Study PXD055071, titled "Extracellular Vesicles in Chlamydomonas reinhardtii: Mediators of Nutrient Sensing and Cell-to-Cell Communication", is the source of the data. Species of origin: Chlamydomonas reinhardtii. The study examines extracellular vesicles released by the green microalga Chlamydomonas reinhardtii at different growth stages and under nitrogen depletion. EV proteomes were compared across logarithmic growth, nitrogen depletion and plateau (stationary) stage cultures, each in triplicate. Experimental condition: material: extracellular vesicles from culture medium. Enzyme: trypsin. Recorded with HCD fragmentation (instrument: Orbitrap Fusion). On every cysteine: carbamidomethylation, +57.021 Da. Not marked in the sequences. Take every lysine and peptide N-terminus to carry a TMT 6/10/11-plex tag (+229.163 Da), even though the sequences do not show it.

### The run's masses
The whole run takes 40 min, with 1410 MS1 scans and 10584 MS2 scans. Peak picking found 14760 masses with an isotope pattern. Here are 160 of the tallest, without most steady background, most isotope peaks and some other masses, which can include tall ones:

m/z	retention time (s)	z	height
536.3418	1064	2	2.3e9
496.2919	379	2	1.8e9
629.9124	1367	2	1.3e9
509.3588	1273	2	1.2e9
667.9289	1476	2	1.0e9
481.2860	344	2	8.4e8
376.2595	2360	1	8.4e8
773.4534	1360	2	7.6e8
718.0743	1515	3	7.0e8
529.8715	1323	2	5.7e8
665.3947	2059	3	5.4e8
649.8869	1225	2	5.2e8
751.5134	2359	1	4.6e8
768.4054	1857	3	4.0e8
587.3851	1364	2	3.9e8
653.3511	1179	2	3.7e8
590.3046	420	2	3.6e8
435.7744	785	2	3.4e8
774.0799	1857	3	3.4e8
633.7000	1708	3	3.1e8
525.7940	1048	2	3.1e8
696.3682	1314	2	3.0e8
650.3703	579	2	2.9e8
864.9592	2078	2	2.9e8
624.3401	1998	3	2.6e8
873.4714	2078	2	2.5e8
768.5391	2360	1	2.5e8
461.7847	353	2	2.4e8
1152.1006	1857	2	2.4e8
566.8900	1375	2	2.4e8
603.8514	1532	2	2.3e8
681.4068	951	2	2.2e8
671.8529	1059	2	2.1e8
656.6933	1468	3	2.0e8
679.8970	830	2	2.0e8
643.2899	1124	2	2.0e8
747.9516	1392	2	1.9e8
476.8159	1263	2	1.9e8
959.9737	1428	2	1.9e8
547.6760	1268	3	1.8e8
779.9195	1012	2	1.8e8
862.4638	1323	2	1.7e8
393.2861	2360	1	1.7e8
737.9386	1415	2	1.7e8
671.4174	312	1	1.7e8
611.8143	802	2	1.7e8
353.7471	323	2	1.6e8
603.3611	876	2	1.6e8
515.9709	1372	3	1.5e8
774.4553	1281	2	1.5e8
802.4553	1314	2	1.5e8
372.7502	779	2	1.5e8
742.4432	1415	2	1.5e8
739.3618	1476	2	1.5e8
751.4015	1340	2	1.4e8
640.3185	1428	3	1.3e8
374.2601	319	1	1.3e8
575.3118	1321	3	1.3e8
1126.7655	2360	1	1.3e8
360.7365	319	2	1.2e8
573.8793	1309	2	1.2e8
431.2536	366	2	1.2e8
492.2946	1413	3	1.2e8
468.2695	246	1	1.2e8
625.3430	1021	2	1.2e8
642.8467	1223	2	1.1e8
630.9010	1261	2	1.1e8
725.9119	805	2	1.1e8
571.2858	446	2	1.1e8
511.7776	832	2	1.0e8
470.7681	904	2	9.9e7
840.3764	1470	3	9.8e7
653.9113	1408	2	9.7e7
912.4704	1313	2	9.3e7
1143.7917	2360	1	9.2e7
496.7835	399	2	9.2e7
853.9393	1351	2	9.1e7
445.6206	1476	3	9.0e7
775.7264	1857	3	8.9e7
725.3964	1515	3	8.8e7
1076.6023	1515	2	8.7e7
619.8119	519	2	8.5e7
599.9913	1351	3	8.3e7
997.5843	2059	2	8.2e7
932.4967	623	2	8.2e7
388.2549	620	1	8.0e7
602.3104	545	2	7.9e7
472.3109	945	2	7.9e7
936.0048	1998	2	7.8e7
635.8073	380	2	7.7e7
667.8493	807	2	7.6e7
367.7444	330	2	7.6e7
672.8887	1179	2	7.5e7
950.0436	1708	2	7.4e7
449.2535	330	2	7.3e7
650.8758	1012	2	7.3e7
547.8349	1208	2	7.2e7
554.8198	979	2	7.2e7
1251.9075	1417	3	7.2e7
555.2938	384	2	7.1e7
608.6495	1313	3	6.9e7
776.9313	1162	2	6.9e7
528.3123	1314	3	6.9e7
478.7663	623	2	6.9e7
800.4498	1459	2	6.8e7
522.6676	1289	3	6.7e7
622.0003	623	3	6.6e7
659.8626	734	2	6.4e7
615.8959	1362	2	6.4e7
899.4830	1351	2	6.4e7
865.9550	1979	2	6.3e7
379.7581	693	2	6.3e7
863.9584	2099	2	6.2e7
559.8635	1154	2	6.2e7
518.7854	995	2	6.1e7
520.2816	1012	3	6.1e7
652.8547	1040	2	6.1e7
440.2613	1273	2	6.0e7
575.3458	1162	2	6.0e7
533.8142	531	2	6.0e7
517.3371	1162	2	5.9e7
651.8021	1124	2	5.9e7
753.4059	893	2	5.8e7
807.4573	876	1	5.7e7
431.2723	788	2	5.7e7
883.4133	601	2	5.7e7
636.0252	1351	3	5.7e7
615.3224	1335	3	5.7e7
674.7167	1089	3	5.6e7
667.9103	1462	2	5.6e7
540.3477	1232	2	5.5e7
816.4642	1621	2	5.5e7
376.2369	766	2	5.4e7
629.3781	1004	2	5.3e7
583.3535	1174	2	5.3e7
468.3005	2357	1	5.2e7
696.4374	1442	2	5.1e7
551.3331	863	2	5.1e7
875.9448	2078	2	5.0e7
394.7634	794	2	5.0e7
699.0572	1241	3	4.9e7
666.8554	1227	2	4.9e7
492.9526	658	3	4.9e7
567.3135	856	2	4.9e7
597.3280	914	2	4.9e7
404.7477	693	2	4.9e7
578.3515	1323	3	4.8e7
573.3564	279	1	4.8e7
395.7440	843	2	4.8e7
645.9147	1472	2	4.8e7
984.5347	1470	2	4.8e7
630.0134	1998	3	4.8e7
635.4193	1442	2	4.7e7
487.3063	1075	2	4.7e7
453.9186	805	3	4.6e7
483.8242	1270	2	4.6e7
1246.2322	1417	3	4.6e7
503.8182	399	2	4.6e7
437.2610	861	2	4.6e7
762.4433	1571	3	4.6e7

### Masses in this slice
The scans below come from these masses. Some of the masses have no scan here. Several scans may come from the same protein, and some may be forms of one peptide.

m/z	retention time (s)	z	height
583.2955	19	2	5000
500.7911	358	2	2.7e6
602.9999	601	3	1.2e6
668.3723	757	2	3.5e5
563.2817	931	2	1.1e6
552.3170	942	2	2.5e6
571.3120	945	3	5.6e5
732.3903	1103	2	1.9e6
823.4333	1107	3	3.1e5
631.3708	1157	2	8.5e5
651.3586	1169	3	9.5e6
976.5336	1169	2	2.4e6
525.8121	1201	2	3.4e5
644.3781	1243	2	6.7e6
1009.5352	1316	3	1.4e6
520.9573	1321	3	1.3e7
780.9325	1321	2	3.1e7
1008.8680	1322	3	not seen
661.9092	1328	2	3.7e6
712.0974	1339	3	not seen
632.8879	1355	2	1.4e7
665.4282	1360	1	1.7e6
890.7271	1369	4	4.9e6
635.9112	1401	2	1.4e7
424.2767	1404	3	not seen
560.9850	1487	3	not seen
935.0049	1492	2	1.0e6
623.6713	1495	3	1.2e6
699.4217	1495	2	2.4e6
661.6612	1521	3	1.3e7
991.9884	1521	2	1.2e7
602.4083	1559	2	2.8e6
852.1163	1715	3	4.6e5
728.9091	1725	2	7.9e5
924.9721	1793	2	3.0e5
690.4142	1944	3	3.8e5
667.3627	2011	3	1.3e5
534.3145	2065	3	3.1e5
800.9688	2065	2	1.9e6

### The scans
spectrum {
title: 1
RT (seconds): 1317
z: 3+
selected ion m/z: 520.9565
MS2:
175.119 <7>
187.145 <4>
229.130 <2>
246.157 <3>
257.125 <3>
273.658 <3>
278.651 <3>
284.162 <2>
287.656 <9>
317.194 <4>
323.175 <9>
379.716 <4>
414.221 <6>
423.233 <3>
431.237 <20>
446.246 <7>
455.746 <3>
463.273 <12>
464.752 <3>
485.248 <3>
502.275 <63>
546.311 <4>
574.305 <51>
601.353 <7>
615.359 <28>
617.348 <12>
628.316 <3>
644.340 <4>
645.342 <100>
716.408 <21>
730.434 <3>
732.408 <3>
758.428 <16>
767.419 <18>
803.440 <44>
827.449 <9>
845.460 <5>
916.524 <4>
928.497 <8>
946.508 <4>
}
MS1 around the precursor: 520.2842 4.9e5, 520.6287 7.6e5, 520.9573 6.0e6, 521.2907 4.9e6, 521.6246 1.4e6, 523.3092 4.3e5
Sequence: DTQALSTLANAAR
Estimated probability: 99%
Competing matches: none found
Protein: Uncharacterized protein (CHLRE_06g298500v5, A0A2K3DQR9)
Peak identities:
645.342 b4
502.275 y5
574.305 b3
803.440 y8
615.359 y6
716.408 y7
431.237 y4
758.428 b5
617.348 a4
827.449 b6-H2O
928.497 b7-H2O
175.119 y1
446.246 b2
845.460 b6
916.524 y9
546.311 a3
946.508 b7
317.194 y3
628.316 b4-NH3
246.157 y2
257.125 int. ANA
485.248 y5-NH3
730.434 a5
229.130 y2-NH3

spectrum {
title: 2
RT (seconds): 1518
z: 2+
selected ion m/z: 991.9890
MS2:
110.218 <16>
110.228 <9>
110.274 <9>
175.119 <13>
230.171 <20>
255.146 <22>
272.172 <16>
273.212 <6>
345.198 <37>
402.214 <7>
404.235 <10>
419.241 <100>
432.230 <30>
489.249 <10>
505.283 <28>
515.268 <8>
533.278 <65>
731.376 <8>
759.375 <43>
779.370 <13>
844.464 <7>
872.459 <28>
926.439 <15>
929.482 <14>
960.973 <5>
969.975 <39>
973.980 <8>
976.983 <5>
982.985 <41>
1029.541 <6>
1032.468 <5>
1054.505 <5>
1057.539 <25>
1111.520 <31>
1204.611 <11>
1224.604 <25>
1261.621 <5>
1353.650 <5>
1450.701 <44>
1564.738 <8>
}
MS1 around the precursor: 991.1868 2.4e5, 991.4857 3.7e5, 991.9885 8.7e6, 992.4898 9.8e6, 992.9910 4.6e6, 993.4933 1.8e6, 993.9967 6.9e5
Sequence: DSTPELGQFGTSDFPR
Estimated probability: 99%
Competing matches: none found
Protein: Peptidase M11 gametolysin domain-containing protein (CHLRE_05g232600v5, A0A2K3DRV8)
Peak identities:
419.241 y3
533.278 b3
1450.701 y13
759.375 b5
982.985 precursor-H2O^2
345.198 b1
1111.520 y10
432.230 b2
505.283 a3
872.459 b6
1224.604 y11
1057.539 b8
255.146 y2-NH3
230.171 cleaved tag
272.172 y2
926.439 y8
929.482 b7
175.119 y1
779.370 y7
1204.611 b9
404.235 a2
731.376 a5
1564.738 b13
515.268 b3-H2O
844.464 a6
402.214 y3-NH3
1029.541 a8
1054.505 y9
1261.621 b10
1353.650 y12

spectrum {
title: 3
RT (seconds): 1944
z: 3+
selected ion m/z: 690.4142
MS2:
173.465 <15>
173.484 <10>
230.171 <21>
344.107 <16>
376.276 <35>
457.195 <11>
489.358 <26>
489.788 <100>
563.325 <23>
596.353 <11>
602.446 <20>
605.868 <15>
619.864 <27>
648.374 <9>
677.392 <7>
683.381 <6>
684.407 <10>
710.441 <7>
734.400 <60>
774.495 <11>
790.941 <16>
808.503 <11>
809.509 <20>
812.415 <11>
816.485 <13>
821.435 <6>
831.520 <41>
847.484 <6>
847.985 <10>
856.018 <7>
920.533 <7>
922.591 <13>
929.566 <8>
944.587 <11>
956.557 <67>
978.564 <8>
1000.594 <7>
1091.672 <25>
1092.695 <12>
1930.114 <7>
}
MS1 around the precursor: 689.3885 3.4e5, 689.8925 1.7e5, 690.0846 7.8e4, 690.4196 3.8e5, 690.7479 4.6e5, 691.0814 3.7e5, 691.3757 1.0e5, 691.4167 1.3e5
Sequence: EKFDFLGGDIIK
Estimated probability: 99%
Competing matches: none found
Protein: Aminomethyltransferase (CHLRE_03g193750v5, A0A2K3DYI9)
Peak identities:
489.788 b4^2
734.400 b9^2
831.520 y6
376.276 y1
619.864 b6^2
489.358 y2
1091.672 y8
563.325 b5^2
230.171 cleaved tag
602.446 y3
790.941 b10^2
774.495 y5
944.587 y7
684.407 precursor-H2O^3
847.985 b11^2 13C
648.374 b7^2
978.564 b4
677.392 y10^2
856.018 y11^2
847.484 b11^2

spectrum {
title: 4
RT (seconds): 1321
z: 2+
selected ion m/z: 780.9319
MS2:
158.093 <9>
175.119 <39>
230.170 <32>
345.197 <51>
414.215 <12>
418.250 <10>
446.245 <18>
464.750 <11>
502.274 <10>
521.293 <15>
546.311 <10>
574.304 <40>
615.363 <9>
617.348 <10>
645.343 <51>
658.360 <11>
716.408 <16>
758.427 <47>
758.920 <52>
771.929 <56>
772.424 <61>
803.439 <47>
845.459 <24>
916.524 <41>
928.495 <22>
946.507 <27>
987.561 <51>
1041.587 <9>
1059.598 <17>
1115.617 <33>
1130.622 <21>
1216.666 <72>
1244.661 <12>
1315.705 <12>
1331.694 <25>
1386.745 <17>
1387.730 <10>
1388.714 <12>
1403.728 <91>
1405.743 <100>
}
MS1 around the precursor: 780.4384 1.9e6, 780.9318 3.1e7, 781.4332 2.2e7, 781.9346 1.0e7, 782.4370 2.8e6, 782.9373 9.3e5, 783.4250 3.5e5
The same neutral mass as scan 1, in a different charge state and at about the same time. The peaks in common include that scan's b6, b7, y1, y5, y6, y7, y8 and y9.
Sequence: DTQALSTLANAAR
Estimated probability: 99%
Competing matches: none found
Protein: Uncharacterized protein (CHLRE_06g298500v5, A0A2K3DQR9)
Peak identities:
1216.666 y12
772.424 precursor-NH3^2
771.929 precursor-H2O^2
645.343 b4
345.197 b1
987.561 y10
803.439 y8
758.427 b5
916.524 y9
574.304 b3
175.119 y1
1115.617 y11
230.170 cleaved tag
946.507 b7
845.459 b6
928.495 b7-H2O
1130.622 b9
446.245 b2
1059.598 b8
1386.745 b12
716.408 y7
1244.661 b10
1315.705 b11
414.215 y4-NH3
617.348 a4
502.274 y5
546.311 a3
418.250 a2
1041.587 b8-H2O
158.093 y1-NH3
615.363 y6

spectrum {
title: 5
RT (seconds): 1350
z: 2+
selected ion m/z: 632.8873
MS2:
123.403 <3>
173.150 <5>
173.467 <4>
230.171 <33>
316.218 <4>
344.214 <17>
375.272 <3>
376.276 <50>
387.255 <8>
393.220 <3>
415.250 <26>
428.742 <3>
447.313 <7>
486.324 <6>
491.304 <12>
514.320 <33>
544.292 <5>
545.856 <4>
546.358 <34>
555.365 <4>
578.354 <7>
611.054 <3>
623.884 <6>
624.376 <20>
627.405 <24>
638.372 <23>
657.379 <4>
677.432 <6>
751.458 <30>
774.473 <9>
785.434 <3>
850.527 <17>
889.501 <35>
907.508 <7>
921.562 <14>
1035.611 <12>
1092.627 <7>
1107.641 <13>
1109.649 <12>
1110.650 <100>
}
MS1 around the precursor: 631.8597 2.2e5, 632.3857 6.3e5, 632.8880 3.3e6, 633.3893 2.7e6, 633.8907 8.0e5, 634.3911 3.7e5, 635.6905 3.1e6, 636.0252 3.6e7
Sequence: NAVLFDK
Estimated probability: 99%
Competing matches: none found
Protein: 40S ribosomal protein S25 (CHLRE_08g382500v5, A8IZ36)
Peak identities:
376.276 y1
889.501 b6
230.171 cleaved tag
514.320 b3
751.458 y4
415.250 b2
627.405 b4
638.372 y3
624.376 precursor-NH3^2
850.527 y5
344.214 b1
921.562 y6
491.304 y2
774.473 b5
387.255 a2
486.324 a3
623.884 precursor-H2O^2
316.218 a1

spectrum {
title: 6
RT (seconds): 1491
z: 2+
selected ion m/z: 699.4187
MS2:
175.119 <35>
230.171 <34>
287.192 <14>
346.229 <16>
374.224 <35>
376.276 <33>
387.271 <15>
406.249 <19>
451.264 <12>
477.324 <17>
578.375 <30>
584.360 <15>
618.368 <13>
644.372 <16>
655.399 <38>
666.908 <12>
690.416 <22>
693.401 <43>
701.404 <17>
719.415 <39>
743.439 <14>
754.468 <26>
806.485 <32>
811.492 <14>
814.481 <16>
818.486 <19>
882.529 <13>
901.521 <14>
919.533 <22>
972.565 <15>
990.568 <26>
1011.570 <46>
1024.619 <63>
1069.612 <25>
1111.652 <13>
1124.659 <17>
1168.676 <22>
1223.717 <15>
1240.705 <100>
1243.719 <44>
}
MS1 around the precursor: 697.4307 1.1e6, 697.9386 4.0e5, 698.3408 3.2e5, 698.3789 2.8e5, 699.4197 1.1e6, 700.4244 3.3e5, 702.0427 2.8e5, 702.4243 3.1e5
Sequence: GSPLAVGAEIVR
Estimated probability: 99%
Competing matches: none found
Protein: Mitochondrial substrate carrier protein (CHLRE_16g672650v5, A0A2K3CVN0)
Peak identities:
1024.619 y10
1011.570 b9
655.399 b5
374.224 b2
175.119 y1
230.171 cleaved tag
754.468 b6
690.416 precursor-H2O^2
1124.659 b10
346.229 a2
644.372 y6
814.481 y8
1223.717 b11
584.360 b4
387.271 y3
811.492 b7
287.192 b1
743.439 y7
1111.652 y11
882.529 b8

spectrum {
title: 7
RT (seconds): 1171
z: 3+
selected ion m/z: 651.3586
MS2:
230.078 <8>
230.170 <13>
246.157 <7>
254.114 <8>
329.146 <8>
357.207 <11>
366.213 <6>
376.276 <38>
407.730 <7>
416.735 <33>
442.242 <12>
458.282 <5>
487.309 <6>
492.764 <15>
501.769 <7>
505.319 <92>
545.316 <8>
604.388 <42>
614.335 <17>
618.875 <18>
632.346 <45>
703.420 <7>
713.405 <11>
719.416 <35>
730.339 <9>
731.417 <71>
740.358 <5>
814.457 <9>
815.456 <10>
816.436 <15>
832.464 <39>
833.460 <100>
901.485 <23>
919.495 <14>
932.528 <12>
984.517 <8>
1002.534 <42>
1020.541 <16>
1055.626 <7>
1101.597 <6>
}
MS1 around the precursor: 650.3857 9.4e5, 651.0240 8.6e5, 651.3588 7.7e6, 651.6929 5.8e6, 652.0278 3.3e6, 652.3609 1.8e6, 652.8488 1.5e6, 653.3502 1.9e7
Sequence: EVSSVTSTVNDVEK
Estimated probability: 99%
Competing matches: none found
Protein: Uncharacterized protein (CHLRE_06g298500v5, A0A2K3DQR9)
Peak identities:
833.460 y5
505.319 y2
731.417 b5
632.346 b4
604.388 y3
1002.534 b8-H2O
832.464 b6
376.276 y1
719.416 y4
901.485 b7-H2O
614.335 b4-H2O
1020.541 b8
816.436 y5-NH3
919.495 b7
230.170 cleaved tag
932.528 y6
713.405 b5-H2O
814.457 b6-H2O
329.146 int. VND
230.078 int. ND
545.316 b3
703.420 a5
487.309 y2-H2O
1101.597 b9-H2O
458.282 b2

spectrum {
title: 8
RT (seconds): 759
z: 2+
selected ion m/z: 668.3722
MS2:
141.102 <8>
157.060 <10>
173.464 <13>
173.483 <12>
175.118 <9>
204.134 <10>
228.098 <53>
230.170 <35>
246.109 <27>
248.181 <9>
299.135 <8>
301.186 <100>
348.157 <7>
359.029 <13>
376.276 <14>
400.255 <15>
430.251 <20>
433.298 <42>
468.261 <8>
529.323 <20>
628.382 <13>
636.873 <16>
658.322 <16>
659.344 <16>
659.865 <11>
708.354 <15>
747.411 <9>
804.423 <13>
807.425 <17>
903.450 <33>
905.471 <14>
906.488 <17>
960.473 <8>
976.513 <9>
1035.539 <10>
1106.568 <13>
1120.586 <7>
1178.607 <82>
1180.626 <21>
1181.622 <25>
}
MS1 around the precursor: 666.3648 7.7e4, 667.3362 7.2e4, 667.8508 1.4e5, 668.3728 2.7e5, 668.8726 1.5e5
Sequence: AEVVCDGK
Estimated probability: 99%
Competing matches: none found
Protein: Protease Do-like PDZ domain-containing protein (CHLRE_14g617600v5, A8HNV3)
Peak identities:
433.298 y2
230.170 cleaved tag
903.450 b6
430.251 b2
529.323 b3
906.488 y6
807.425 y5
708.354 y4
376.276 y1
628.382 b4
659.865 precursor-NH3^2
1035.539 y7
960.473 b7

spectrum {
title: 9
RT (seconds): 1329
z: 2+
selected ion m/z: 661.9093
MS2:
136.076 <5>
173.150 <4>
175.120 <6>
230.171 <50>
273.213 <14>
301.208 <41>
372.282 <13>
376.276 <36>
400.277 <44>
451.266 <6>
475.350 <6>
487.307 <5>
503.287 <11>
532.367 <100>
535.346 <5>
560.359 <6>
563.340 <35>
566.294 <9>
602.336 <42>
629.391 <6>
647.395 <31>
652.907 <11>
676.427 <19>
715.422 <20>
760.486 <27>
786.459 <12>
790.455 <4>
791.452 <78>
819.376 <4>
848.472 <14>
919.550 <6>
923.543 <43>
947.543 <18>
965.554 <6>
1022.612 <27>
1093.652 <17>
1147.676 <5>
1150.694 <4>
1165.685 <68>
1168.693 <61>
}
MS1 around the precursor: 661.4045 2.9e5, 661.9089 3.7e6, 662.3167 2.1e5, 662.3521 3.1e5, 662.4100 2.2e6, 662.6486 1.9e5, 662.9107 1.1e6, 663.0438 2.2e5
Sequence: AVYLDGVK
Estimated probability: 99%
Competing matches: none found
Protein: Pherophorin domain-containing protein (CHLRE_09g388355v5, A0A2K3DDR2)
Peak identities:
532.367 y3
791.452 b5
230.171 cleaved tag
400.277 b2
923.543 y6
301.208 b1
376.276 y1
563.340 b3
647.395 y4
760.486 y5
1022.612 y7
676.427 b4
947.543 b7
848.472 b6
273.213 a1
372.282 a2
652.907 precursor-H2O^2
919.550 a7
475.350 y2
136.076 Y immonium
535.346 a3

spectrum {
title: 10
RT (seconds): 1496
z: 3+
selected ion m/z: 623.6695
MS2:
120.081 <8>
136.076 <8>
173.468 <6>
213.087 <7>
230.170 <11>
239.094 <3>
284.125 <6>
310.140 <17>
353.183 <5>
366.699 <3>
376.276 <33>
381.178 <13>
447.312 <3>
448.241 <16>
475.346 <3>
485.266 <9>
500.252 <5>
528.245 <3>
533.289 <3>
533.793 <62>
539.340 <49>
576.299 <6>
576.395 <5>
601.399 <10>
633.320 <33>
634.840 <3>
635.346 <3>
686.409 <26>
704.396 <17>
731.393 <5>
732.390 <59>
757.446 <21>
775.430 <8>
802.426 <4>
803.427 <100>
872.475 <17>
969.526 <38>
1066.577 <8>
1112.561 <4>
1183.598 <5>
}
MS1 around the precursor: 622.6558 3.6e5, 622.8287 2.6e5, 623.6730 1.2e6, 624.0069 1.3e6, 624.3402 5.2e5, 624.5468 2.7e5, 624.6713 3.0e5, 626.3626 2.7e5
Sequence: W(diox)QGVAPPDAFYK
Estimated probability: 90%
Competing matches: none found
Protein: Peptidase M11 gametolysin domain-containing protein (CHLRE_05g232600v5, A0A2K3DRV8)
Peak identities:
803.427 b5
533.793 y7^2
732.390 b4
539.340 y2
969.526 y6
633.320 b3
376.276 y1
686.409 y3
757.446 y4
704.396 a4
310.140 int. PPD
872.475 y5
448.241 b1
381.178 int. APPD
230.170 cleaved tag
485.266 y6^2
120.081 F immonium
1066.577 y7
775.430 a5
136.076 Y immonium
213.087 int. PD
576.299 b2
284.125 int. PDA
1183.598 b9
1112.561 b8
528.245 int. PPDAF

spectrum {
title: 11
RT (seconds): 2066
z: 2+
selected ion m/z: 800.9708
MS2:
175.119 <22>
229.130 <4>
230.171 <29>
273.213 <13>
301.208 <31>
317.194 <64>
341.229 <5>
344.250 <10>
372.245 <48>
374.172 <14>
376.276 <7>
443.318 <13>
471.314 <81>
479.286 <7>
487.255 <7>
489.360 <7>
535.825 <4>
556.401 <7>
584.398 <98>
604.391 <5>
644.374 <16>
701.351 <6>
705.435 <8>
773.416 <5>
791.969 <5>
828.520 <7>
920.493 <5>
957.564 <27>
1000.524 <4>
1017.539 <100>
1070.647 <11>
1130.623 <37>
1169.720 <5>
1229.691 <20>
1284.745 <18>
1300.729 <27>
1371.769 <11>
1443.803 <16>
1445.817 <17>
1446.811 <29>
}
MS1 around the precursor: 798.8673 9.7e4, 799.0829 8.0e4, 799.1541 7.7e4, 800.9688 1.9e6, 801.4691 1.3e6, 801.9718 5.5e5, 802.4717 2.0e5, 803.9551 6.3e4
Sequence: AAVLPFELVDAAR
Estimated probability: 99%
Competing matches: none found
Protein: aspartate--tRNA ligase (CHLRE_06g279150v5, A8J1X8)
Peak identities:
1017.539 y9
584.398 b4
471.314 b3
317.194 y3
372.245 b2
1130.623 y10
301.208 b1
230.171 cleaved tag
957.564 b7
1300.729 y12
175.119 y1
1229.691 y11
1284.745 b10
644.374 y6
374.172 int. PFE
273.213 a1
443.318 a3
1070.647 b8
344.250 a2
828.520 b6
487.255 int. LPFE
556.401 a4
701.351 int. PFELVD
791.969 precursor-H2O^2
1169.720 b9
920.493 y8
773.416 y7
229.130 y2-NH3

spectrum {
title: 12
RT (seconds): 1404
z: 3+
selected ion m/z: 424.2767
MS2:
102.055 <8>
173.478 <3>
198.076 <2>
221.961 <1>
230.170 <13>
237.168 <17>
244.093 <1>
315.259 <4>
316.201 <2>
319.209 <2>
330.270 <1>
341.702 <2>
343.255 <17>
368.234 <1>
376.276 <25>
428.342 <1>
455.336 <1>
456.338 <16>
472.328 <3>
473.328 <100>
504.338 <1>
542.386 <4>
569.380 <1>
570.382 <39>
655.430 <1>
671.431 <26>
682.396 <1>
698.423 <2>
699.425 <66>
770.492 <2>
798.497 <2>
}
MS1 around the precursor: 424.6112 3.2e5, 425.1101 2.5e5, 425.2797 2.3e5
Sequence: LLNEVPK
Estimated probability: 95%
Competing matches: none found
Protein: 40S ribosomal protein S25 (CHLRE_08g382500v5, A8IZ36)
Peak identities:
473.328 y2
699.425 b4
570.382 b3
671.431 a4
376.276 y1
343.255 b1
237.168 y2^2
456.338 b2
230.170 cleaved tag
102.055 E immonium
542.386 a3
315.259 a1
798.497 b5
682.396 b4-NH3
428.342 a2
244.093 int. NE

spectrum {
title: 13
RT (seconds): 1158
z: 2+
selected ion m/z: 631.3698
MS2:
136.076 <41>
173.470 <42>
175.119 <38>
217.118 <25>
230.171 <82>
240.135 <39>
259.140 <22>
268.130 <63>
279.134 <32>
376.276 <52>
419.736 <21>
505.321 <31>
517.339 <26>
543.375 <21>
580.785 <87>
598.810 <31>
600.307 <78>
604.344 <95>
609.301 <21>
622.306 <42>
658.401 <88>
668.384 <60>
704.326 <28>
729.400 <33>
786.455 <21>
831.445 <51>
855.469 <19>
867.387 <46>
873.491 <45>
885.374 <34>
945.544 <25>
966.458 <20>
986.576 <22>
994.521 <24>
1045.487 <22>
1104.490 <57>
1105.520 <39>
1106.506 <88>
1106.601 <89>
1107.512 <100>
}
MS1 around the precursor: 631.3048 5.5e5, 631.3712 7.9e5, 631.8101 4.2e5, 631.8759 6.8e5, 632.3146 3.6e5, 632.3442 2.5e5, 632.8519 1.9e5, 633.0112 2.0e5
Sequence: SLLDQSITR
Estimated probability: 99%
Competing matches: none found
Protein: Glutamine synthetase cytosolic isozyme (GLN1, Q42688)
Peak identities:
604.344 y5
658.401 b4
230.171 cleaved tag
873.491 b6
175.119 y1
945.544 y8
986.576 b7
259.140 y2-NH3
786.455 b5
543.375 b3

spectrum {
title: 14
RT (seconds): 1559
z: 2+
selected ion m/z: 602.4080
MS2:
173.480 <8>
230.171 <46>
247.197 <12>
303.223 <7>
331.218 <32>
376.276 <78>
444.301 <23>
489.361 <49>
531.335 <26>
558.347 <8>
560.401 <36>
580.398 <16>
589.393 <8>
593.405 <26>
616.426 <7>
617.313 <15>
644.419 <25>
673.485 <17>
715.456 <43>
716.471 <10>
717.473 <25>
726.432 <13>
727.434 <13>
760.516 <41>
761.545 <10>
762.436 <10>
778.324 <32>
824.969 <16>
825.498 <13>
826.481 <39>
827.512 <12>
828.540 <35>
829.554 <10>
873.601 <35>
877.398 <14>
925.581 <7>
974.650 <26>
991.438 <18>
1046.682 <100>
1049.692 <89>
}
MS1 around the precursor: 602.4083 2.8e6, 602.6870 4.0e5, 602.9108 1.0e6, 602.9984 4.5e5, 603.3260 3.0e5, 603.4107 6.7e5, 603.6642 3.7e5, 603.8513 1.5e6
Sequence: TLSLAIK
Estimated probability: 99%
Competing matches: none found
Protein: Uncharacterized protein (CHLRE_13g567450v5, A8HRZ0)
Peak identities:
376.276 y1
489.361 y2
230.171 cleaved tag
715.456 b5
760.516 y5
560.401 y3
873.601 y6
828.540 b6
331.218 b1
531.335 b3
593.405 precursor-H2O^2
644.419 b4
444.301 b2
673.485 y4
303.223 a1
616.426 a4

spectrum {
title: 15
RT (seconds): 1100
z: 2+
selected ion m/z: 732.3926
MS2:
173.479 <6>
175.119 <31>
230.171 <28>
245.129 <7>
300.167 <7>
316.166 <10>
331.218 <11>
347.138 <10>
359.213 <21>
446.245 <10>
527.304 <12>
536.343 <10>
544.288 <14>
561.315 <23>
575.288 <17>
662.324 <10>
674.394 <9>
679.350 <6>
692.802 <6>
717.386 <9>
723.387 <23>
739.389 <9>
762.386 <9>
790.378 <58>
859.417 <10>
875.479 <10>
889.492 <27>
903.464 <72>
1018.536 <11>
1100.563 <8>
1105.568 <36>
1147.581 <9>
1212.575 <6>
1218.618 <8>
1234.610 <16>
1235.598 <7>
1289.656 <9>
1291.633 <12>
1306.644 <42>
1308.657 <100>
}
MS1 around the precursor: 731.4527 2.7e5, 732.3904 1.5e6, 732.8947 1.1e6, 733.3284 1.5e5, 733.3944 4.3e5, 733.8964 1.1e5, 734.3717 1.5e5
Sequence: ESESQLPFAAR
Estimated probability: 99%
Competing matches: none found
Protein: EF-hand domain-containing protein (CHLRE_17g718900v5, A0A2K3CQ62)
Peak identities:
903.464 b6
790.378 b5
1105.568 y10
175.119 y1
230.171 cleaved tag
889.492 y8
723.387 precursor-H2O^2
561.315 y5
359.213 b1
575.288 b3
544.288 y5-NH3
331.218 a1
1018.536 y9
662.324 b4
446.245 b2
316.166 int. PFA
762.386 a5
1147.581 b8
1289.656 b10
674.394 y6
1218.618 b9
300.167 y3-NH3
245.129 int. PF

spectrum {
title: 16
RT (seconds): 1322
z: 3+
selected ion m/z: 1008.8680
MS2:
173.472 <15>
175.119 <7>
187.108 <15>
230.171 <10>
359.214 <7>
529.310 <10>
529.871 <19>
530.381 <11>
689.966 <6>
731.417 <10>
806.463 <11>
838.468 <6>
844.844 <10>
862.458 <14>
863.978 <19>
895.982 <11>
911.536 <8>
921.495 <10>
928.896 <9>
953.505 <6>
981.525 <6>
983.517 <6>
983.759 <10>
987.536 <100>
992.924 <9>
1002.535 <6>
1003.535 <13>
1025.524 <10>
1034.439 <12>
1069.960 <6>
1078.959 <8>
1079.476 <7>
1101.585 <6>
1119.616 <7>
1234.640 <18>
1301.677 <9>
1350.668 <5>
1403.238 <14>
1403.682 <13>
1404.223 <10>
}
Sequence: EVSSVTSTVN(deam)DVEKDM(ox)VTVPGTVR
Estimated probability: 85%
Competing matches: none found
Protein: Uncharacterized protein (CHLRE_06g298500v5, A0A2K3DQR9)
Peak identities:
987.536 precursor-CH4SO^3
863.978 y14-CH4SO^2
1234.640 b10
895.982 y14^2
529.310 y5
230.171 cleaved tag
921.495 y15-CH4SO^2
731.417 b5
1025.524 b15^2
911.536 y9-CH4SO
175.119 y1
1119.616 b9
359.214 b1
953.505 y15^2
1002.535 b8-H2O
838.468 y13^2

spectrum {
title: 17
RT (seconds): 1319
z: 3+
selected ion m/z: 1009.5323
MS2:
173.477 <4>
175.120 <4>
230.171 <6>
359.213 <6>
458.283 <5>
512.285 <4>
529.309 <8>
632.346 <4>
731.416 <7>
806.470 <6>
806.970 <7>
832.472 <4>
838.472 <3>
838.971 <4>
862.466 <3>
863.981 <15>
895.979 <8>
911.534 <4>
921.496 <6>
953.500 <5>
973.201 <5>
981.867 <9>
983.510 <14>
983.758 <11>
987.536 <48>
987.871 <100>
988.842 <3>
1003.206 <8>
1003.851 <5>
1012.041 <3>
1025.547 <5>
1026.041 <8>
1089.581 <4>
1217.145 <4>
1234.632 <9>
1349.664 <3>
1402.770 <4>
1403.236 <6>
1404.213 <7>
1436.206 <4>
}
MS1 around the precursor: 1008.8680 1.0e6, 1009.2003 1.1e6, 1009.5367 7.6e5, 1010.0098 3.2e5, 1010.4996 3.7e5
Sequence: EVSSVTSTVN(deam)DVEKDM(ox)VTVPGTVR via the M+2 peak
Estimated probability: 90%
Competing matches: none found
Protein: Uncharacterized protein (CHLRE_06g298500v5, A0A2K3DQR9)
Peak identities:
987.871 precursor-CH4SO^3 13C
987.536 precursor-CH4SO^3
863.981 y14-CH4SO^2
1234.632 b10
529.309 y5
895.979 y14^2
1026.041 b15^2 13C
1003.206 precursor-NH3^3
806.970 y13-CH4SO^2 13C
731.416 b5
359.213 b1
230.171 cleaved tag
806.470 y13-CH4SO^2
921.496 y15-CH4SO^2
458.283 b2
1025.547 b15^2
953.500 y15^2
175.120 y1
632.346 b4
832.472 b6
512.285 y5-NH3
838.971 y13^2 13C
911.534 y9-CH4SO
838.472 y13^2
1349.664 b11

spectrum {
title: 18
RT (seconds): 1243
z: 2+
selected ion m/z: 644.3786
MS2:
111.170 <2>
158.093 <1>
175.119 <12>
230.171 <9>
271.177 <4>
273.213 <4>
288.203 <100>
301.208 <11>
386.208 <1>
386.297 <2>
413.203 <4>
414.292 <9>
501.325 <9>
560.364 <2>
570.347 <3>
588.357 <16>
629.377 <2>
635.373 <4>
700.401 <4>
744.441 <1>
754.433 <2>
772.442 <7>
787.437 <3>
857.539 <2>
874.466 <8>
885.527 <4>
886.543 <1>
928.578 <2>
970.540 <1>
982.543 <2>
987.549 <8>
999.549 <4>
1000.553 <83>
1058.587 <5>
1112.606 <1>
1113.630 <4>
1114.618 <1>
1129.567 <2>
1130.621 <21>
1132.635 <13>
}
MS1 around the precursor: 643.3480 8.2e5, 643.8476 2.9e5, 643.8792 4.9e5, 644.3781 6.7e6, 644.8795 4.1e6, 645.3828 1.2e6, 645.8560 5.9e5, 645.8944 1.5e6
Sequence: ALSSPSLDIR
Estimated probability: 99%
Competing matches: none found
Protein: Coatomer subunit beta (CHLRE_04g217921v5, A0A2K3DTG4)
Peak identities:
288.203 y2
1000.553 b8
588.357 b4
175.119 y1
301.208 b1
230.171 cleaved tag
414.292 b2
501.325 b3
874.466 y8
987.549 y9
772.442 b6
885.527 b7
635.373 precursor-H2O^2
273.213 a1
1113.630 b9
271.177 y2-NH3
700.401 y6
413.203 int. PSLD
570.347 b4-H2O
787.437 y7
560.364 a4
982.543 b8-H2O
754.433 b6-H2O
386.297 a2
158.093 y1-NH3
386.208 y3-NH3

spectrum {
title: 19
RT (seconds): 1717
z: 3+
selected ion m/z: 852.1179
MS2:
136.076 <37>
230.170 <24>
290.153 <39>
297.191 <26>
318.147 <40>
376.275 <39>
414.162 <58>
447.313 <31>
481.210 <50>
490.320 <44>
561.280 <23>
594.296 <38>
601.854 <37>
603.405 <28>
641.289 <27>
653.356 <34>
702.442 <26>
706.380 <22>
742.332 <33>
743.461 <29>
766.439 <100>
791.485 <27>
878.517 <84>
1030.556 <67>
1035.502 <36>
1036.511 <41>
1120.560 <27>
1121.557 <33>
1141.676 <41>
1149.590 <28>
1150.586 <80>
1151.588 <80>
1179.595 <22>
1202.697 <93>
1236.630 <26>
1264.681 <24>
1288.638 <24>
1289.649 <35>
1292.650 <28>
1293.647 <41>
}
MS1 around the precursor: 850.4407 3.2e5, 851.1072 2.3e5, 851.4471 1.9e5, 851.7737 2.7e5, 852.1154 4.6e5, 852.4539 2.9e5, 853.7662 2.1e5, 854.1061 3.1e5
Sequence: EIIGTYEDIPAPDMNTDAK via the M+3 peak
Estimated probability: 55%
Competing matches: none found
Protein: Glutamate dehydrogenase (CHLRE_05g232150v5, A0A2K3DS23), if the peptide is right
Peak identities:
1151.588 b8 13C
1150.586 b8
376.275 y1
136.076 Y immonium
1289.649 y10 13C
1121.557 y8 13C
447.313 y2
743.461 b5
1120.560 y8
1288.638 y10
230.170 cleaved tag

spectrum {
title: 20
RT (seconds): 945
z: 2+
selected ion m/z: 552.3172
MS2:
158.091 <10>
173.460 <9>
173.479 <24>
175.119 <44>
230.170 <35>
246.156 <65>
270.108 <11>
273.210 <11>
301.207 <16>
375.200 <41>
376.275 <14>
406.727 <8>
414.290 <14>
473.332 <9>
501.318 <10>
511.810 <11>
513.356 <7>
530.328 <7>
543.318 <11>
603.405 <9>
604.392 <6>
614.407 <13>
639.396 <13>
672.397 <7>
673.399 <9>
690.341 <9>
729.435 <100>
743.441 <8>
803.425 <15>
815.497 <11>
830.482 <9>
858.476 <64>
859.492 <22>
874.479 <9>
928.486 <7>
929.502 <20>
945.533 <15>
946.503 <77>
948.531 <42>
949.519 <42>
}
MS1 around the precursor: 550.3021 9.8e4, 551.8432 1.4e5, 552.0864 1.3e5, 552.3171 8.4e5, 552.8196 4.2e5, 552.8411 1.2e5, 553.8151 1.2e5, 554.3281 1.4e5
Sequence: ALSLDEAR
Estimated probability: 99%
Competing matches: none found
Protein: Uncharacterized protein (CHLRE_07g351000v5, A0A2K3DLB1)
Peak identities:
729.435 b5
246.156 y2
858.476 b6
175.119 y1
375.200 y3
230.170 cleaved tag
301.207 b1
803.425 y7
414.290 b2
614.407 b4
273.210 a1
501.318 b3
158.091 y1-NH3
473.332 a3
690.341 y6
830.482 a6

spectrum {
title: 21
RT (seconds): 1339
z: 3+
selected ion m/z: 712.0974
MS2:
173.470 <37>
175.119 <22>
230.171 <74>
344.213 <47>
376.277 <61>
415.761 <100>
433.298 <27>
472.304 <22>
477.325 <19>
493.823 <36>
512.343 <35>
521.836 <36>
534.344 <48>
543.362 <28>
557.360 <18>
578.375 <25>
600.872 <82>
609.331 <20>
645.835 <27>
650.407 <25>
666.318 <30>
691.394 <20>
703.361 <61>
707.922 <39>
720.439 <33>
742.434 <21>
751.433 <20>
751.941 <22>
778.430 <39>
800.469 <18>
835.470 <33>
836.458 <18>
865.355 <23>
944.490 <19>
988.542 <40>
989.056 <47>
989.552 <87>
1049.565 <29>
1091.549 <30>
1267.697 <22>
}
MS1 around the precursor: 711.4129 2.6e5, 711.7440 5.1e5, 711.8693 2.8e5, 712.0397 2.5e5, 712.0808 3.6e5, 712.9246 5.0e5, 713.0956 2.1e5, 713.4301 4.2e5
Sequence: KTANLVDVDSVTGK
Estimated probability: 99%
Competing matches: none found
Protein: Uncharacterized protein (CHLRE_06g298500v5, A0A2K3DQR9)
Peak identities:
600.872 b7^2
230.171 cleaved tag
376.277 y1
534.344 y3
707.922 b9^2
493.823 b5^2
720.439 y5
835.470 y6
1049.565 y8
543.362 b6^2
433.298 y2
650.407 b8^2
751.941 b10^2 13C
742.434 b10-H2O^2
751.433 b10^2

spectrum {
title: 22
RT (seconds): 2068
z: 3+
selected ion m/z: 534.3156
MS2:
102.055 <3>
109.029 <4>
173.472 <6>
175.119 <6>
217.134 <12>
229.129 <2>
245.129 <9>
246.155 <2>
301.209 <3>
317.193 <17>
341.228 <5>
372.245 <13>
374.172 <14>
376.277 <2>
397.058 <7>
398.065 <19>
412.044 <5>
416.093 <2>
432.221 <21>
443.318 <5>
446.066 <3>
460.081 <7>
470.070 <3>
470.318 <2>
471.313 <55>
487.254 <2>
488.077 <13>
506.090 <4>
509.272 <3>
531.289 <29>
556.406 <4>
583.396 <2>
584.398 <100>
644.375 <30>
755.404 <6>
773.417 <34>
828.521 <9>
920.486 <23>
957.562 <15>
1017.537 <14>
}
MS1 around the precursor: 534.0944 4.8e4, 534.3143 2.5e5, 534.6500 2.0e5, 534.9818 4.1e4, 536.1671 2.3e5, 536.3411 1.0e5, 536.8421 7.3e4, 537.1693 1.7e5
Same neutral mass as scan 11, at another charge and at about the same time. Shared peaks include that scan's b6, b7, y1, y3, y6, y7, y8 and y9.
Sequence: AAVLPFELVDAAR
Estimated probability: 99%
Competing matches: none found
Protein: aspartate--tRNA ligase (CHLRE_06g279150v5, A8J1X8)
Peak identities:
584.398 b4
471.313 b3
773.417 y7
644.375 y6
531.289 y5
920.486 y8
432.221 y4
317.193 y3
957.562 b7
1017.537 y9
374.172 int. PFE
372.245 b2
217.134 int. PF-CO
245.129 int. PF
828.521 b6
175.119 y1
755.404 y7-H2O
443.318 a3
556.406 a4
301.209 b1
509.272 y9^2
102.055 E immonium
229.129 y2-NH3
487.254 int. LPFE
246.155 y2

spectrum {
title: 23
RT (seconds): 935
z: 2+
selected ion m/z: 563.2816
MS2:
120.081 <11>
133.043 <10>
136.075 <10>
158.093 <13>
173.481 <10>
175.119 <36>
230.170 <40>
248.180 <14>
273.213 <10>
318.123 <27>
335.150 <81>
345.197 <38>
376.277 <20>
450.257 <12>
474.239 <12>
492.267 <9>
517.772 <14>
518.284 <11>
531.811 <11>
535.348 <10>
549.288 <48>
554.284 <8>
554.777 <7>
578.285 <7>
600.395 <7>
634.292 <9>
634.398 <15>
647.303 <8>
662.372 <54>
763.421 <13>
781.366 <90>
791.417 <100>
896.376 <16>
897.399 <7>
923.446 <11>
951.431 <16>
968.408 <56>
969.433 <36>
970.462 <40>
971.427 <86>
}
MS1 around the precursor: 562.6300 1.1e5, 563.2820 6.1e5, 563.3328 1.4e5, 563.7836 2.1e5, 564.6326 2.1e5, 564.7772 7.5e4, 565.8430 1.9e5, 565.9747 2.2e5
Sequence: DFGIECR
Estimated probability: 99%
Competing matches: none found
Protein: NAD-dependent epimerase/dehydratase domain-containing protein (CHLRE_01g019250v5, A8HPS2)
Peak identities:
791.417 b5
781.366 y6
335.150 y2
662.372 b4
549.288 b3
230.170 cleaved tag
345.197 b1
175.119 y1
318.123 y2-NH3
763.421 a5
158.093 y1-NH3
120.081 F immonium
133.043 C(cam) immonium
634.292 y5
492.267 b2

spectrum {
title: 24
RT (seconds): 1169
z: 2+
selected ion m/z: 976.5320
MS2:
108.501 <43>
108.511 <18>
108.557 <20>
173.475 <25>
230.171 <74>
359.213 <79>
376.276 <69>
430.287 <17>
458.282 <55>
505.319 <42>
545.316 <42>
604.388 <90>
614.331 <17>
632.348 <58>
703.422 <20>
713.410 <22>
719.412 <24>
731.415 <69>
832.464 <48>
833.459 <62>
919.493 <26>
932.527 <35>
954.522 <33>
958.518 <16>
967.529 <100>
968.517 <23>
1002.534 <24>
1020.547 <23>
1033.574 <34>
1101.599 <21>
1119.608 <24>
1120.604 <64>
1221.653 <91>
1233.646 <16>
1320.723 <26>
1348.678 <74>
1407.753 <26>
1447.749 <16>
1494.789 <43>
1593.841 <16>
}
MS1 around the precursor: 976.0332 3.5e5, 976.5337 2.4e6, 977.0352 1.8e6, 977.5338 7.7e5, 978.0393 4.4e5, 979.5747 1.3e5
Same neutral mass as scan 7, in a different charge state and at about the same time. The peaks in common include that scan's b7, b8, y1, y2, y3, y4, y5 and y6.
Sequence: EVSSVTSTVNDVEK
Estimated probability: 99%
Competing matches: none found
Protein: Uncharacterized protein (CHLRE_06g298500v5, A0A2K3DQR9)
Peak identities:
967.529 precursor-H2O^2
1221.653 y9
604.388 y3
359.213 b1
230.171 cleaved tag
1348.678 b11
731.415 b5
376.276 y1
1120.604 y8
833.459 y5
632.348 b4
458.282 b2
832.464 b6
1494.789 y12
505.319 y2
545.316 b3
932.527 y6
1033.574 y7
1320.723 y10
919.493 b7
1407.753 y11
1002.534 b8-H2O
1119.608 b9
719.412 y4
1020.547 b8
713.410 b5-H2O
1101.599 b9-H2O
703.422 a5
430.287 a2
614.331 b4-H2O
1447.749 b12
1233.646 b10
1593.841 y13

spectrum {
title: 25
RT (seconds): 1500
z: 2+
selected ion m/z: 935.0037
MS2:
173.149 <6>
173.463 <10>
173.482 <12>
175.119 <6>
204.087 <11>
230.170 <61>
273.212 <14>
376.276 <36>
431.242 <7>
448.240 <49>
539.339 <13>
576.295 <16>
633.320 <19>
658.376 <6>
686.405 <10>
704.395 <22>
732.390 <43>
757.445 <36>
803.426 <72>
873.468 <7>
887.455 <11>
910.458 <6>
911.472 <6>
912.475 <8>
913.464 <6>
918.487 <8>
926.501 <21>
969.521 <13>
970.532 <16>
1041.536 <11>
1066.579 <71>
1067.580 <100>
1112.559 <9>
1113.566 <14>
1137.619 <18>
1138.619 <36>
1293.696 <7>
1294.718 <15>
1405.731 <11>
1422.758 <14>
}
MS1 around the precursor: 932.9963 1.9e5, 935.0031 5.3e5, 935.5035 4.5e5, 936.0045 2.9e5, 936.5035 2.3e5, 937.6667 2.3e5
Same neutral mass as scan 10, in a different charge state and at about the same time. Shared peaks include scan 10's b5, b8, y1, y2, y3, y4, y6 and y7.
Sequence: W(diox)QGVAPPDAFYK
Estimated probability: 90%
Competing matches: none found
Protein: Peptidase M11 gametolysin domain-containing protein (CHLRE_05g232600v5, A0A2K3DRV8)
Peak identities:
803.426 b5
1066.579 y7
230.170 cleaved tag
448.240 b1
732.390 b4
757.445 y4
376.276 y1
704.395 a4
633.320 b3
1137.619 y8
576.295 b2
539.339 y2
969.521 y6
686.405 y3
1112.559 b8
1293.696 y10

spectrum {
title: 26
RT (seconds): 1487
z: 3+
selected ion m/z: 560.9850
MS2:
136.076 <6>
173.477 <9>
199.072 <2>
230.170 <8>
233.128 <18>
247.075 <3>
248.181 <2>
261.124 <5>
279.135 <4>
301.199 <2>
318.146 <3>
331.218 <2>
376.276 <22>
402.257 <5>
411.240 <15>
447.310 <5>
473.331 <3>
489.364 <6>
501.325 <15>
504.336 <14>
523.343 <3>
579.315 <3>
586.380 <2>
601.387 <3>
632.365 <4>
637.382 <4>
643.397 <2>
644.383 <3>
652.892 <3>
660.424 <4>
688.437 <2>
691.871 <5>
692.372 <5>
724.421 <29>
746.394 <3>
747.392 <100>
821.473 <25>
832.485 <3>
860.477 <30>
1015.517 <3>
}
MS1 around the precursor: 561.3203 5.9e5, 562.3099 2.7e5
Sequence: TAVMDIPYGGAK
Estimated probability: 99%
Competing matches: none found
Protein: Glutamate dehydrogenase (CHLRE_05g232150v5, A0A2K3DS23)
Peak identities:
747.392 b5
860.477 b6
724.421 y5
821.473 y6
376.276 y1
233.128 int. PY-CO
411.240 y6^2
501.325 b3
504.336 y3
230.170 cleaved tag
136.076 Y immonium
261.124 int. PY
447.310 y2
402.257 b2
632.365 b4
318.146 int. PYG
473.331 a3
832.485 a6
247.075 int. MD
331.218 b1

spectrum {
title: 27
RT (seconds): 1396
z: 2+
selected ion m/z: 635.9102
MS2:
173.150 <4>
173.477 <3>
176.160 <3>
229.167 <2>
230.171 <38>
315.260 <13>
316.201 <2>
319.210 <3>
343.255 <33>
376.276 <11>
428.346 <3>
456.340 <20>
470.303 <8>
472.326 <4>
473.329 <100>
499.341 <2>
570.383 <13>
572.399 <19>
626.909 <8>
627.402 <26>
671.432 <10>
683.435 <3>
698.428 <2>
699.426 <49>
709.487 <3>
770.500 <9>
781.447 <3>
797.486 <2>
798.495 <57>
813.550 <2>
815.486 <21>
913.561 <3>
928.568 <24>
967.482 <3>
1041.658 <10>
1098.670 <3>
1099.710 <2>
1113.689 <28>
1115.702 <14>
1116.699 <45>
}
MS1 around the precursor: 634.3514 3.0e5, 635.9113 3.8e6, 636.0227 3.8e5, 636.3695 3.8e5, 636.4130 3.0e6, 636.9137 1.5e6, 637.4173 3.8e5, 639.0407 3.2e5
Same neutral mass as scan 12, in a different charge state and at about the same time. The peaks in common include scan 12's b1, b2, b3, b4, b5, y1 and y2.
Sequence: LLNEVPK
Estimated probability: 99%
Competing matches: none found
Protein: 40S ribosomal protein S25 (CHLRE_08g382500v5, A8IZ36)
Peak identities:
473.329 y2
798.495 b5
699.426 b4
230.171 cleaved tag
343.255 b1
627.402 precursor-NH3^2
928.568 y6
815.486 y5
456.340 b2
572.399 y3
315.260 a1
570.383 b3
376.276 y1
671.432 a4
770.500 a5
626.909 precursor-H2O^2
428.346 a2
683.435 y4-H2O

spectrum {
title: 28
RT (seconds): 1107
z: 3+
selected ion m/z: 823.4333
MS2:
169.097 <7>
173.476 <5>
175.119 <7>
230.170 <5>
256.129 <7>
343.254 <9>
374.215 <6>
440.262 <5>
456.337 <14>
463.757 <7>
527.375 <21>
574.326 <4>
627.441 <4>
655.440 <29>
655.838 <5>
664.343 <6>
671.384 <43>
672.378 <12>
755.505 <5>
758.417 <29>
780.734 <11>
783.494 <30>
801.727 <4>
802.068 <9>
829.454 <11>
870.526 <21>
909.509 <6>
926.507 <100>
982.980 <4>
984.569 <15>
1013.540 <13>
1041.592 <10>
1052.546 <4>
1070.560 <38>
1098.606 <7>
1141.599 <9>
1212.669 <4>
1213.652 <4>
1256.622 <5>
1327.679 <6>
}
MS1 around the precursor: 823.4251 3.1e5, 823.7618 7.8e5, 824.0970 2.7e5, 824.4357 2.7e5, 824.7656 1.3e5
Sequence: LLAQQSGGGGNDAGSPASPSLAQR
Estimated probability: 90%
Competing matches: none found
Protein: EF-hand domain-containing protein (CHLRE_17g718900v5, A0A2K3CQ62)
Peak identities:
926.507 y9
671.384 y6
1070.560 y11
783.494 b5
655.440 b4
758.417 y7
870.526 b6
527.375 b3
984.569 b8
456.337 b2
1013.540 y10
829.454 y8
1041.592 b9
343.254 b1
1141.599 y12
169.097 int. PA
175.119 y1
463.757 y9^2
1098.606 b10
256.129 int. SPA
1327.679 b12
374.215 y3
230.170 cleaved tag
1256.622 y13
574.326 y5
1052.546 y11-H2O
627.441 a4

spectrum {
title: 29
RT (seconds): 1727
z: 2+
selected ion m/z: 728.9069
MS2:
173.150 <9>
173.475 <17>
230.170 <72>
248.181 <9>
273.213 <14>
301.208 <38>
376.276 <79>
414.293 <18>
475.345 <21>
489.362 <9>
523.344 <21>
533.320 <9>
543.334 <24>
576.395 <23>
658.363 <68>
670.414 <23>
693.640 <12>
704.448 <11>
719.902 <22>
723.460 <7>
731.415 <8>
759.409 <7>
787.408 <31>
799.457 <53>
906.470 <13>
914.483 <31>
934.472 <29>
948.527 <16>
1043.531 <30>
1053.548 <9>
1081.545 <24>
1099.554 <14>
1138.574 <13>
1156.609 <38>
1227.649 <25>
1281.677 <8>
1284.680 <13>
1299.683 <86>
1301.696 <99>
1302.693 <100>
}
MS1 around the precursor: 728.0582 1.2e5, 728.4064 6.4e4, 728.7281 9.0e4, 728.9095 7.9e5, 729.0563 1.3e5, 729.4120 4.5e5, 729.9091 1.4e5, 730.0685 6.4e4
Sequence: ALEDEFFK
Estimated probability: 99%
Competing matches: none found
Protein: Dynein, 70 kDa intermediate chain, flagellar outer arm (ODA6, P27766)
Peak identities:
376.276 y1
230.170 cleaved tag
658.363 b4
799.457 y4
1156.609 y7
301.208 b1
914.483 y5
787.408 b5
1043.531 y6
934.472 b6
543.334 b3
1081.545 b7
670.414 y3
719.902 precursor-H2O^2
523.344 y2
414.293 b2
273.213 a1
1053.548 a7
759.409 a5

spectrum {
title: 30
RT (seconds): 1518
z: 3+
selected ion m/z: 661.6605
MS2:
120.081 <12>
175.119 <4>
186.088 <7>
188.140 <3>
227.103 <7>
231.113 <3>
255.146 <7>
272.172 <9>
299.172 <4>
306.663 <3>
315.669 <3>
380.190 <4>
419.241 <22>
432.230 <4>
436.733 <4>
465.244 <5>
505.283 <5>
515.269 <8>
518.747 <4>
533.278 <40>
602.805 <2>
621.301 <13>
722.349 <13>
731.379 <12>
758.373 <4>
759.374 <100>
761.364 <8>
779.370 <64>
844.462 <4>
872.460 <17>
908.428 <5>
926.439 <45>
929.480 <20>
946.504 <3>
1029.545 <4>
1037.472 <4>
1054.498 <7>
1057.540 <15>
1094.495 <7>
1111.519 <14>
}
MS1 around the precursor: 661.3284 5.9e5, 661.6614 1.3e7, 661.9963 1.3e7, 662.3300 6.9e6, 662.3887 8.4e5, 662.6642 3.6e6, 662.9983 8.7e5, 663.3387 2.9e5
Same neutral mass as scan 2, in a different charge state and at about the same time. Recurring here: scan 2's b8, y1, y2, y3, y7, y8, y9 and y10.
Sequence: DSTPELGQFGTSDFPR
Estimated probability: 99%
Competing matches: none found
Protein: Peptidase M11 gametolysin domain-containing protein (CHLRE_05g232600v5, A0A2K3DRV8)
Peak identities:
759.374 b5
779.370 y7
926.439 y8
533.278 b3
419.241 y3
929.480 b7
872.460 b6
1057.540 b8
1111.519 y10
722.349 y6
621.301 y5
731.379 a5
120.081 F immonium
272.172 y2
761.364 y7-H2O
515.269 b3-H2O
1094.495 y10-NH3
255.146 y2-NH3
1054.498 y9
186.088 int. GQ
227.103 int. PE
908.428 y8-H2O
505.283 a3
844.462 a6
518.747 y9-H2O^2
1037.472 y9-NH3
299.172 int. LGQ
432.230 b2
175.119 y1
1029.545 a8

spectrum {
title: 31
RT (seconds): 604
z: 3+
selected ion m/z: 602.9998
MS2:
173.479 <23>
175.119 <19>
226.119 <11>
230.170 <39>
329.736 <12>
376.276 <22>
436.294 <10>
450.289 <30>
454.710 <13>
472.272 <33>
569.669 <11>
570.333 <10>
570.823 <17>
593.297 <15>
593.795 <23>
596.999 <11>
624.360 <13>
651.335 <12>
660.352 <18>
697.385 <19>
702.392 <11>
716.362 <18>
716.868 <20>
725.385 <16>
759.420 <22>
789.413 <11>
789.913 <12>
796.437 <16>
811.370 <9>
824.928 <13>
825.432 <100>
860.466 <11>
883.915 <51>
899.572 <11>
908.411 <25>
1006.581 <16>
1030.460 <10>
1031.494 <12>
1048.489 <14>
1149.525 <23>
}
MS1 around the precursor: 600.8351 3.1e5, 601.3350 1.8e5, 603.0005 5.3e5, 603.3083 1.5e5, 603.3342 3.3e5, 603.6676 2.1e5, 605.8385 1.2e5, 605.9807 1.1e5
Sequence: AKPGSPCCDK
Estimated probability: 99%
Competing matches: none found
Protein: Pherophorin domain-containing protein (CHLRE_09g388355v5, A0A2K3DDR2)
Peak identities:
230.170 cleaved tag
450.289 b5^2
908.411 y5
1149.525 y8
376.276 y1
716.868 b9^2 13C
716.362 b9^2
454.710 y5^2
329.736 b2^2
651.335 y3
899.572 b5
596.999 precursor-H2O^3
811.370 y4

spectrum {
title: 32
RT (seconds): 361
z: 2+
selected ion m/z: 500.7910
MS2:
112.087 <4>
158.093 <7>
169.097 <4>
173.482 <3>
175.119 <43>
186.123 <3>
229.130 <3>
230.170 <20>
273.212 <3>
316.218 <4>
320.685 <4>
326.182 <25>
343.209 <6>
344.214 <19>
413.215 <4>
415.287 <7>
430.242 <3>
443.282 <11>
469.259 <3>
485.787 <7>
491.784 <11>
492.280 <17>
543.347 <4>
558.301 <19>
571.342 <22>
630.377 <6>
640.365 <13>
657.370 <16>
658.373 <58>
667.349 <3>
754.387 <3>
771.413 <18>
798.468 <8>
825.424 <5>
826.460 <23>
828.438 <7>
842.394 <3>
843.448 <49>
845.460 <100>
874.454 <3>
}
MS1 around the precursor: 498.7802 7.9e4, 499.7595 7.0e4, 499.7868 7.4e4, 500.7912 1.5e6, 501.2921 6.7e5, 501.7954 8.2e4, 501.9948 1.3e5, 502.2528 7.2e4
Sequence: NVGASPAR
Estimated probability: 70%
Competing matches: none found
Protein: EF-hand domain-containing protein (CHLRE_17g718900v5, A0A2K3CQ62), if the peptide is right
Peak identities:
658.373 b5
175.119 y1
326.182 y3-NH3
826.460 b7
571.342 b4
230.170 cleaved tag
558.301 y6
344.214 b1
492.280 precursor-NH3^2
657.370 y7
640.365 b5-H2O
443.282 b2
491.784 precursor-H2O^2
798.468 a7
415.287 a2
158.093 y1-NH3
630.377 a5
343.209 y3
169.097 int. PA
316.218 a1
413.215 y4-NH3
543.347 a4
112.087 R-NH3 immonium
430.242 y4
229.130 y2-NH3

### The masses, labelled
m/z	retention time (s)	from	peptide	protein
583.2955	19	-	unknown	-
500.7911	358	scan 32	NVGASPAR (uncertain)	EF-hand domain-containing protein (A0A2K3CQ62), if the peptide is right
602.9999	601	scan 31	AKPGSPCCDK	Pherophorin domain-containing protein (A0A2K3DDR2)
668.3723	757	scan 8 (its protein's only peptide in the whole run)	AEVVCDGK	Protease Do-like PDZ domain-containing protein (A8HNV3) (rests on one peptide)
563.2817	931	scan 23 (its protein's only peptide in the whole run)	DFGIECR	NAD-dependent epimerase/dehydratase domain-containing protein (A8HPS2) (rests on one peptide)
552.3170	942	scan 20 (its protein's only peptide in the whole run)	ALSLDEAR	Uncharacterized protein (A0A2K3DLB1) (rests on one peptide)
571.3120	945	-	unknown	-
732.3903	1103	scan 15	ESESQLPFAAR	EF-hand domain-containing protein (A0A2K3CQ62)
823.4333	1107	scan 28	LLAQQSGGGGNDAGSPASPSLAQR	EF-hand domain-containing protein (A0A2K3CQ62)
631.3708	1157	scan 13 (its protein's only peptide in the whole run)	SLLDQSITR	GLN1 (rests on one peptide)
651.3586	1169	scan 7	EVSSVTSTVNDVEK	Uncharacterized protein (A0A2K3DQR9)
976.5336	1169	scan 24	EVSSVTSTVNDVEK	Uncharacterized protein (A0A2K3DQR9)
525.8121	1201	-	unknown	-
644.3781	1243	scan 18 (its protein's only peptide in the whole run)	ALSSPSLDIR	Coatomer subunit beta (A0A2K3DTG4) (rests on one peptide)
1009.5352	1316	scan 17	EVSSVTSTVN(deam)DVEKDM(ox)VTVPGTVR via the M+2 peak	Uncharacterized protein (A0A2K3DQR9)
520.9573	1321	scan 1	DTQALSTLANAAR	Uncharacterized protein (A0A2K3DQR9)
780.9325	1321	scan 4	DTQALSTLANAAR	Uncharacterized protein (A0A2K3DQR9)
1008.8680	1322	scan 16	EVSSVTSTVN(deam)DVEKDM(ox)VTVPGTVR	Uncharacterized protein (A0A2K3DQR9)
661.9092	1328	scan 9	AVYLDGVK	Pherophorin domain-containing protein (A0A2K3DDR2)
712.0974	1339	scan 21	KTANLVDVDSVTGK	Uncharacterized protein (A0A2K3DQR9)
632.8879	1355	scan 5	NAVLFDK	40S ribosomal protein S25 (A8IZ36)
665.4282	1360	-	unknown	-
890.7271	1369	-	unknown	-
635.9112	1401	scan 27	LLNEVPK	40S ribosomal protein S25 (A8IZ36)
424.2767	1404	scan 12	LLNEVPK	40S ribosomal protein S25 (A8IZ36)
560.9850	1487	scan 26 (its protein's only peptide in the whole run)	TAVMDIPYGGAK	Glutamate dehydrogenase (A0A2K3DS23) (rests on one peptide)
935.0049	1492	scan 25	W(diox)QGVAPPDAFYK	Peptidase M11 gametolysin domain-containing protein (A0A2K3DRV8)
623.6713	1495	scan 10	W(diox)QGVAPPDAFYK	Peptidase M11 gametolysin domain-containing protein (A0A2K3DRV8)
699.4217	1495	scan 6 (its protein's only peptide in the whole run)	GSPLAVGAEIVR	Mitochondrial substrate carrier protein (A0A2K3CVN0) (rests on one peptide)
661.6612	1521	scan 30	DSTPELGQFGTSDFPR	Peptidase M11 gametolysin domain-containing protein (A0A2K3DRV8)
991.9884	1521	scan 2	DSTPELGQFGTSDFPR	Peptidase M11 gametolysin domain-containing protein (A0A2K3DRV8)
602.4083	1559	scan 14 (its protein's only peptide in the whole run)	TLSLAIK	Uncharacterized protein (A8HRZ0) (rests on one peptide)
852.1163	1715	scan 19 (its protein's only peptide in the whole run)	EIIGTYEDIPAPDMNTDAK via the M+3 peak (uncertain)	Glutamate dehydrogenase (A0A2K3DS23), if the peptide is right (rests on one peptide)
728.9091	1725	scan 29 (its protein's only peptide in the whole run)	ALEDEFFK	ODA6 (rests on one peptide)
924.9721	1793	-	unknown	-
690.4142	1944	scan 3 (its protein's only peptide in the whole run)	EKFDFLGGDIIK	Aminomethyltransferase (A0A2K3DYI9) (rests on one peptide)
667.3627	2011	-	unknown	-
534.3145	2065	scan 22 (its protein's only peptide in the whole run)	AAVLPFELVDAAR	aspartate--tRNA ligase (A8J1X8) (rests on one peptide)
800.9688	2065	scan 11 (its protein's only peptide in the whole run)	AAVLPFELVDAAR	aspartate--tRNA ligase (A8J1X8) (rests on one peptide)

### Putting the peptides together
- Scans 1, 4, 7, 16, 17, 21 and 24: 4 peptides of Uncharacterized protein (CHLRE_06g298500v5, A0A2K3DQR9). These scans cover residues 327-339, 602-625 and 769-782 of its 1019 residues.
- Scans 2, 10, 25 and 30: 2 peptides of Peptidase M11 gametolysin domain-containing protein (CHLRE_05g232600v5, A0A2K3DRV8). These scans cover residues 49-60 and 246-261 of its 554 residues.
- Scans 5, 12 and 27: 2 peptides of 40S ribosomal protein S25 (CHLRE_08g382500v5, A8IZ36). These scans cover residues 38-44 and 50-56 of its 107 residues.
- Scans 9 and 31: 2 peptides of Pherophorin domain-containing protein (CHLRE_09g388355v5, A0A2K3DDR2). These scans cover residues 58-67 and 487-494 of its 573 residues.
- Scans 15 and 28: 2 peptides of EF-hand domain-containing protein (CHLRE_17g718900v5, A0A2K3CQ62). These scans cover residues 1045-1079 of its 1155 residues. Scan 32 may belong here too.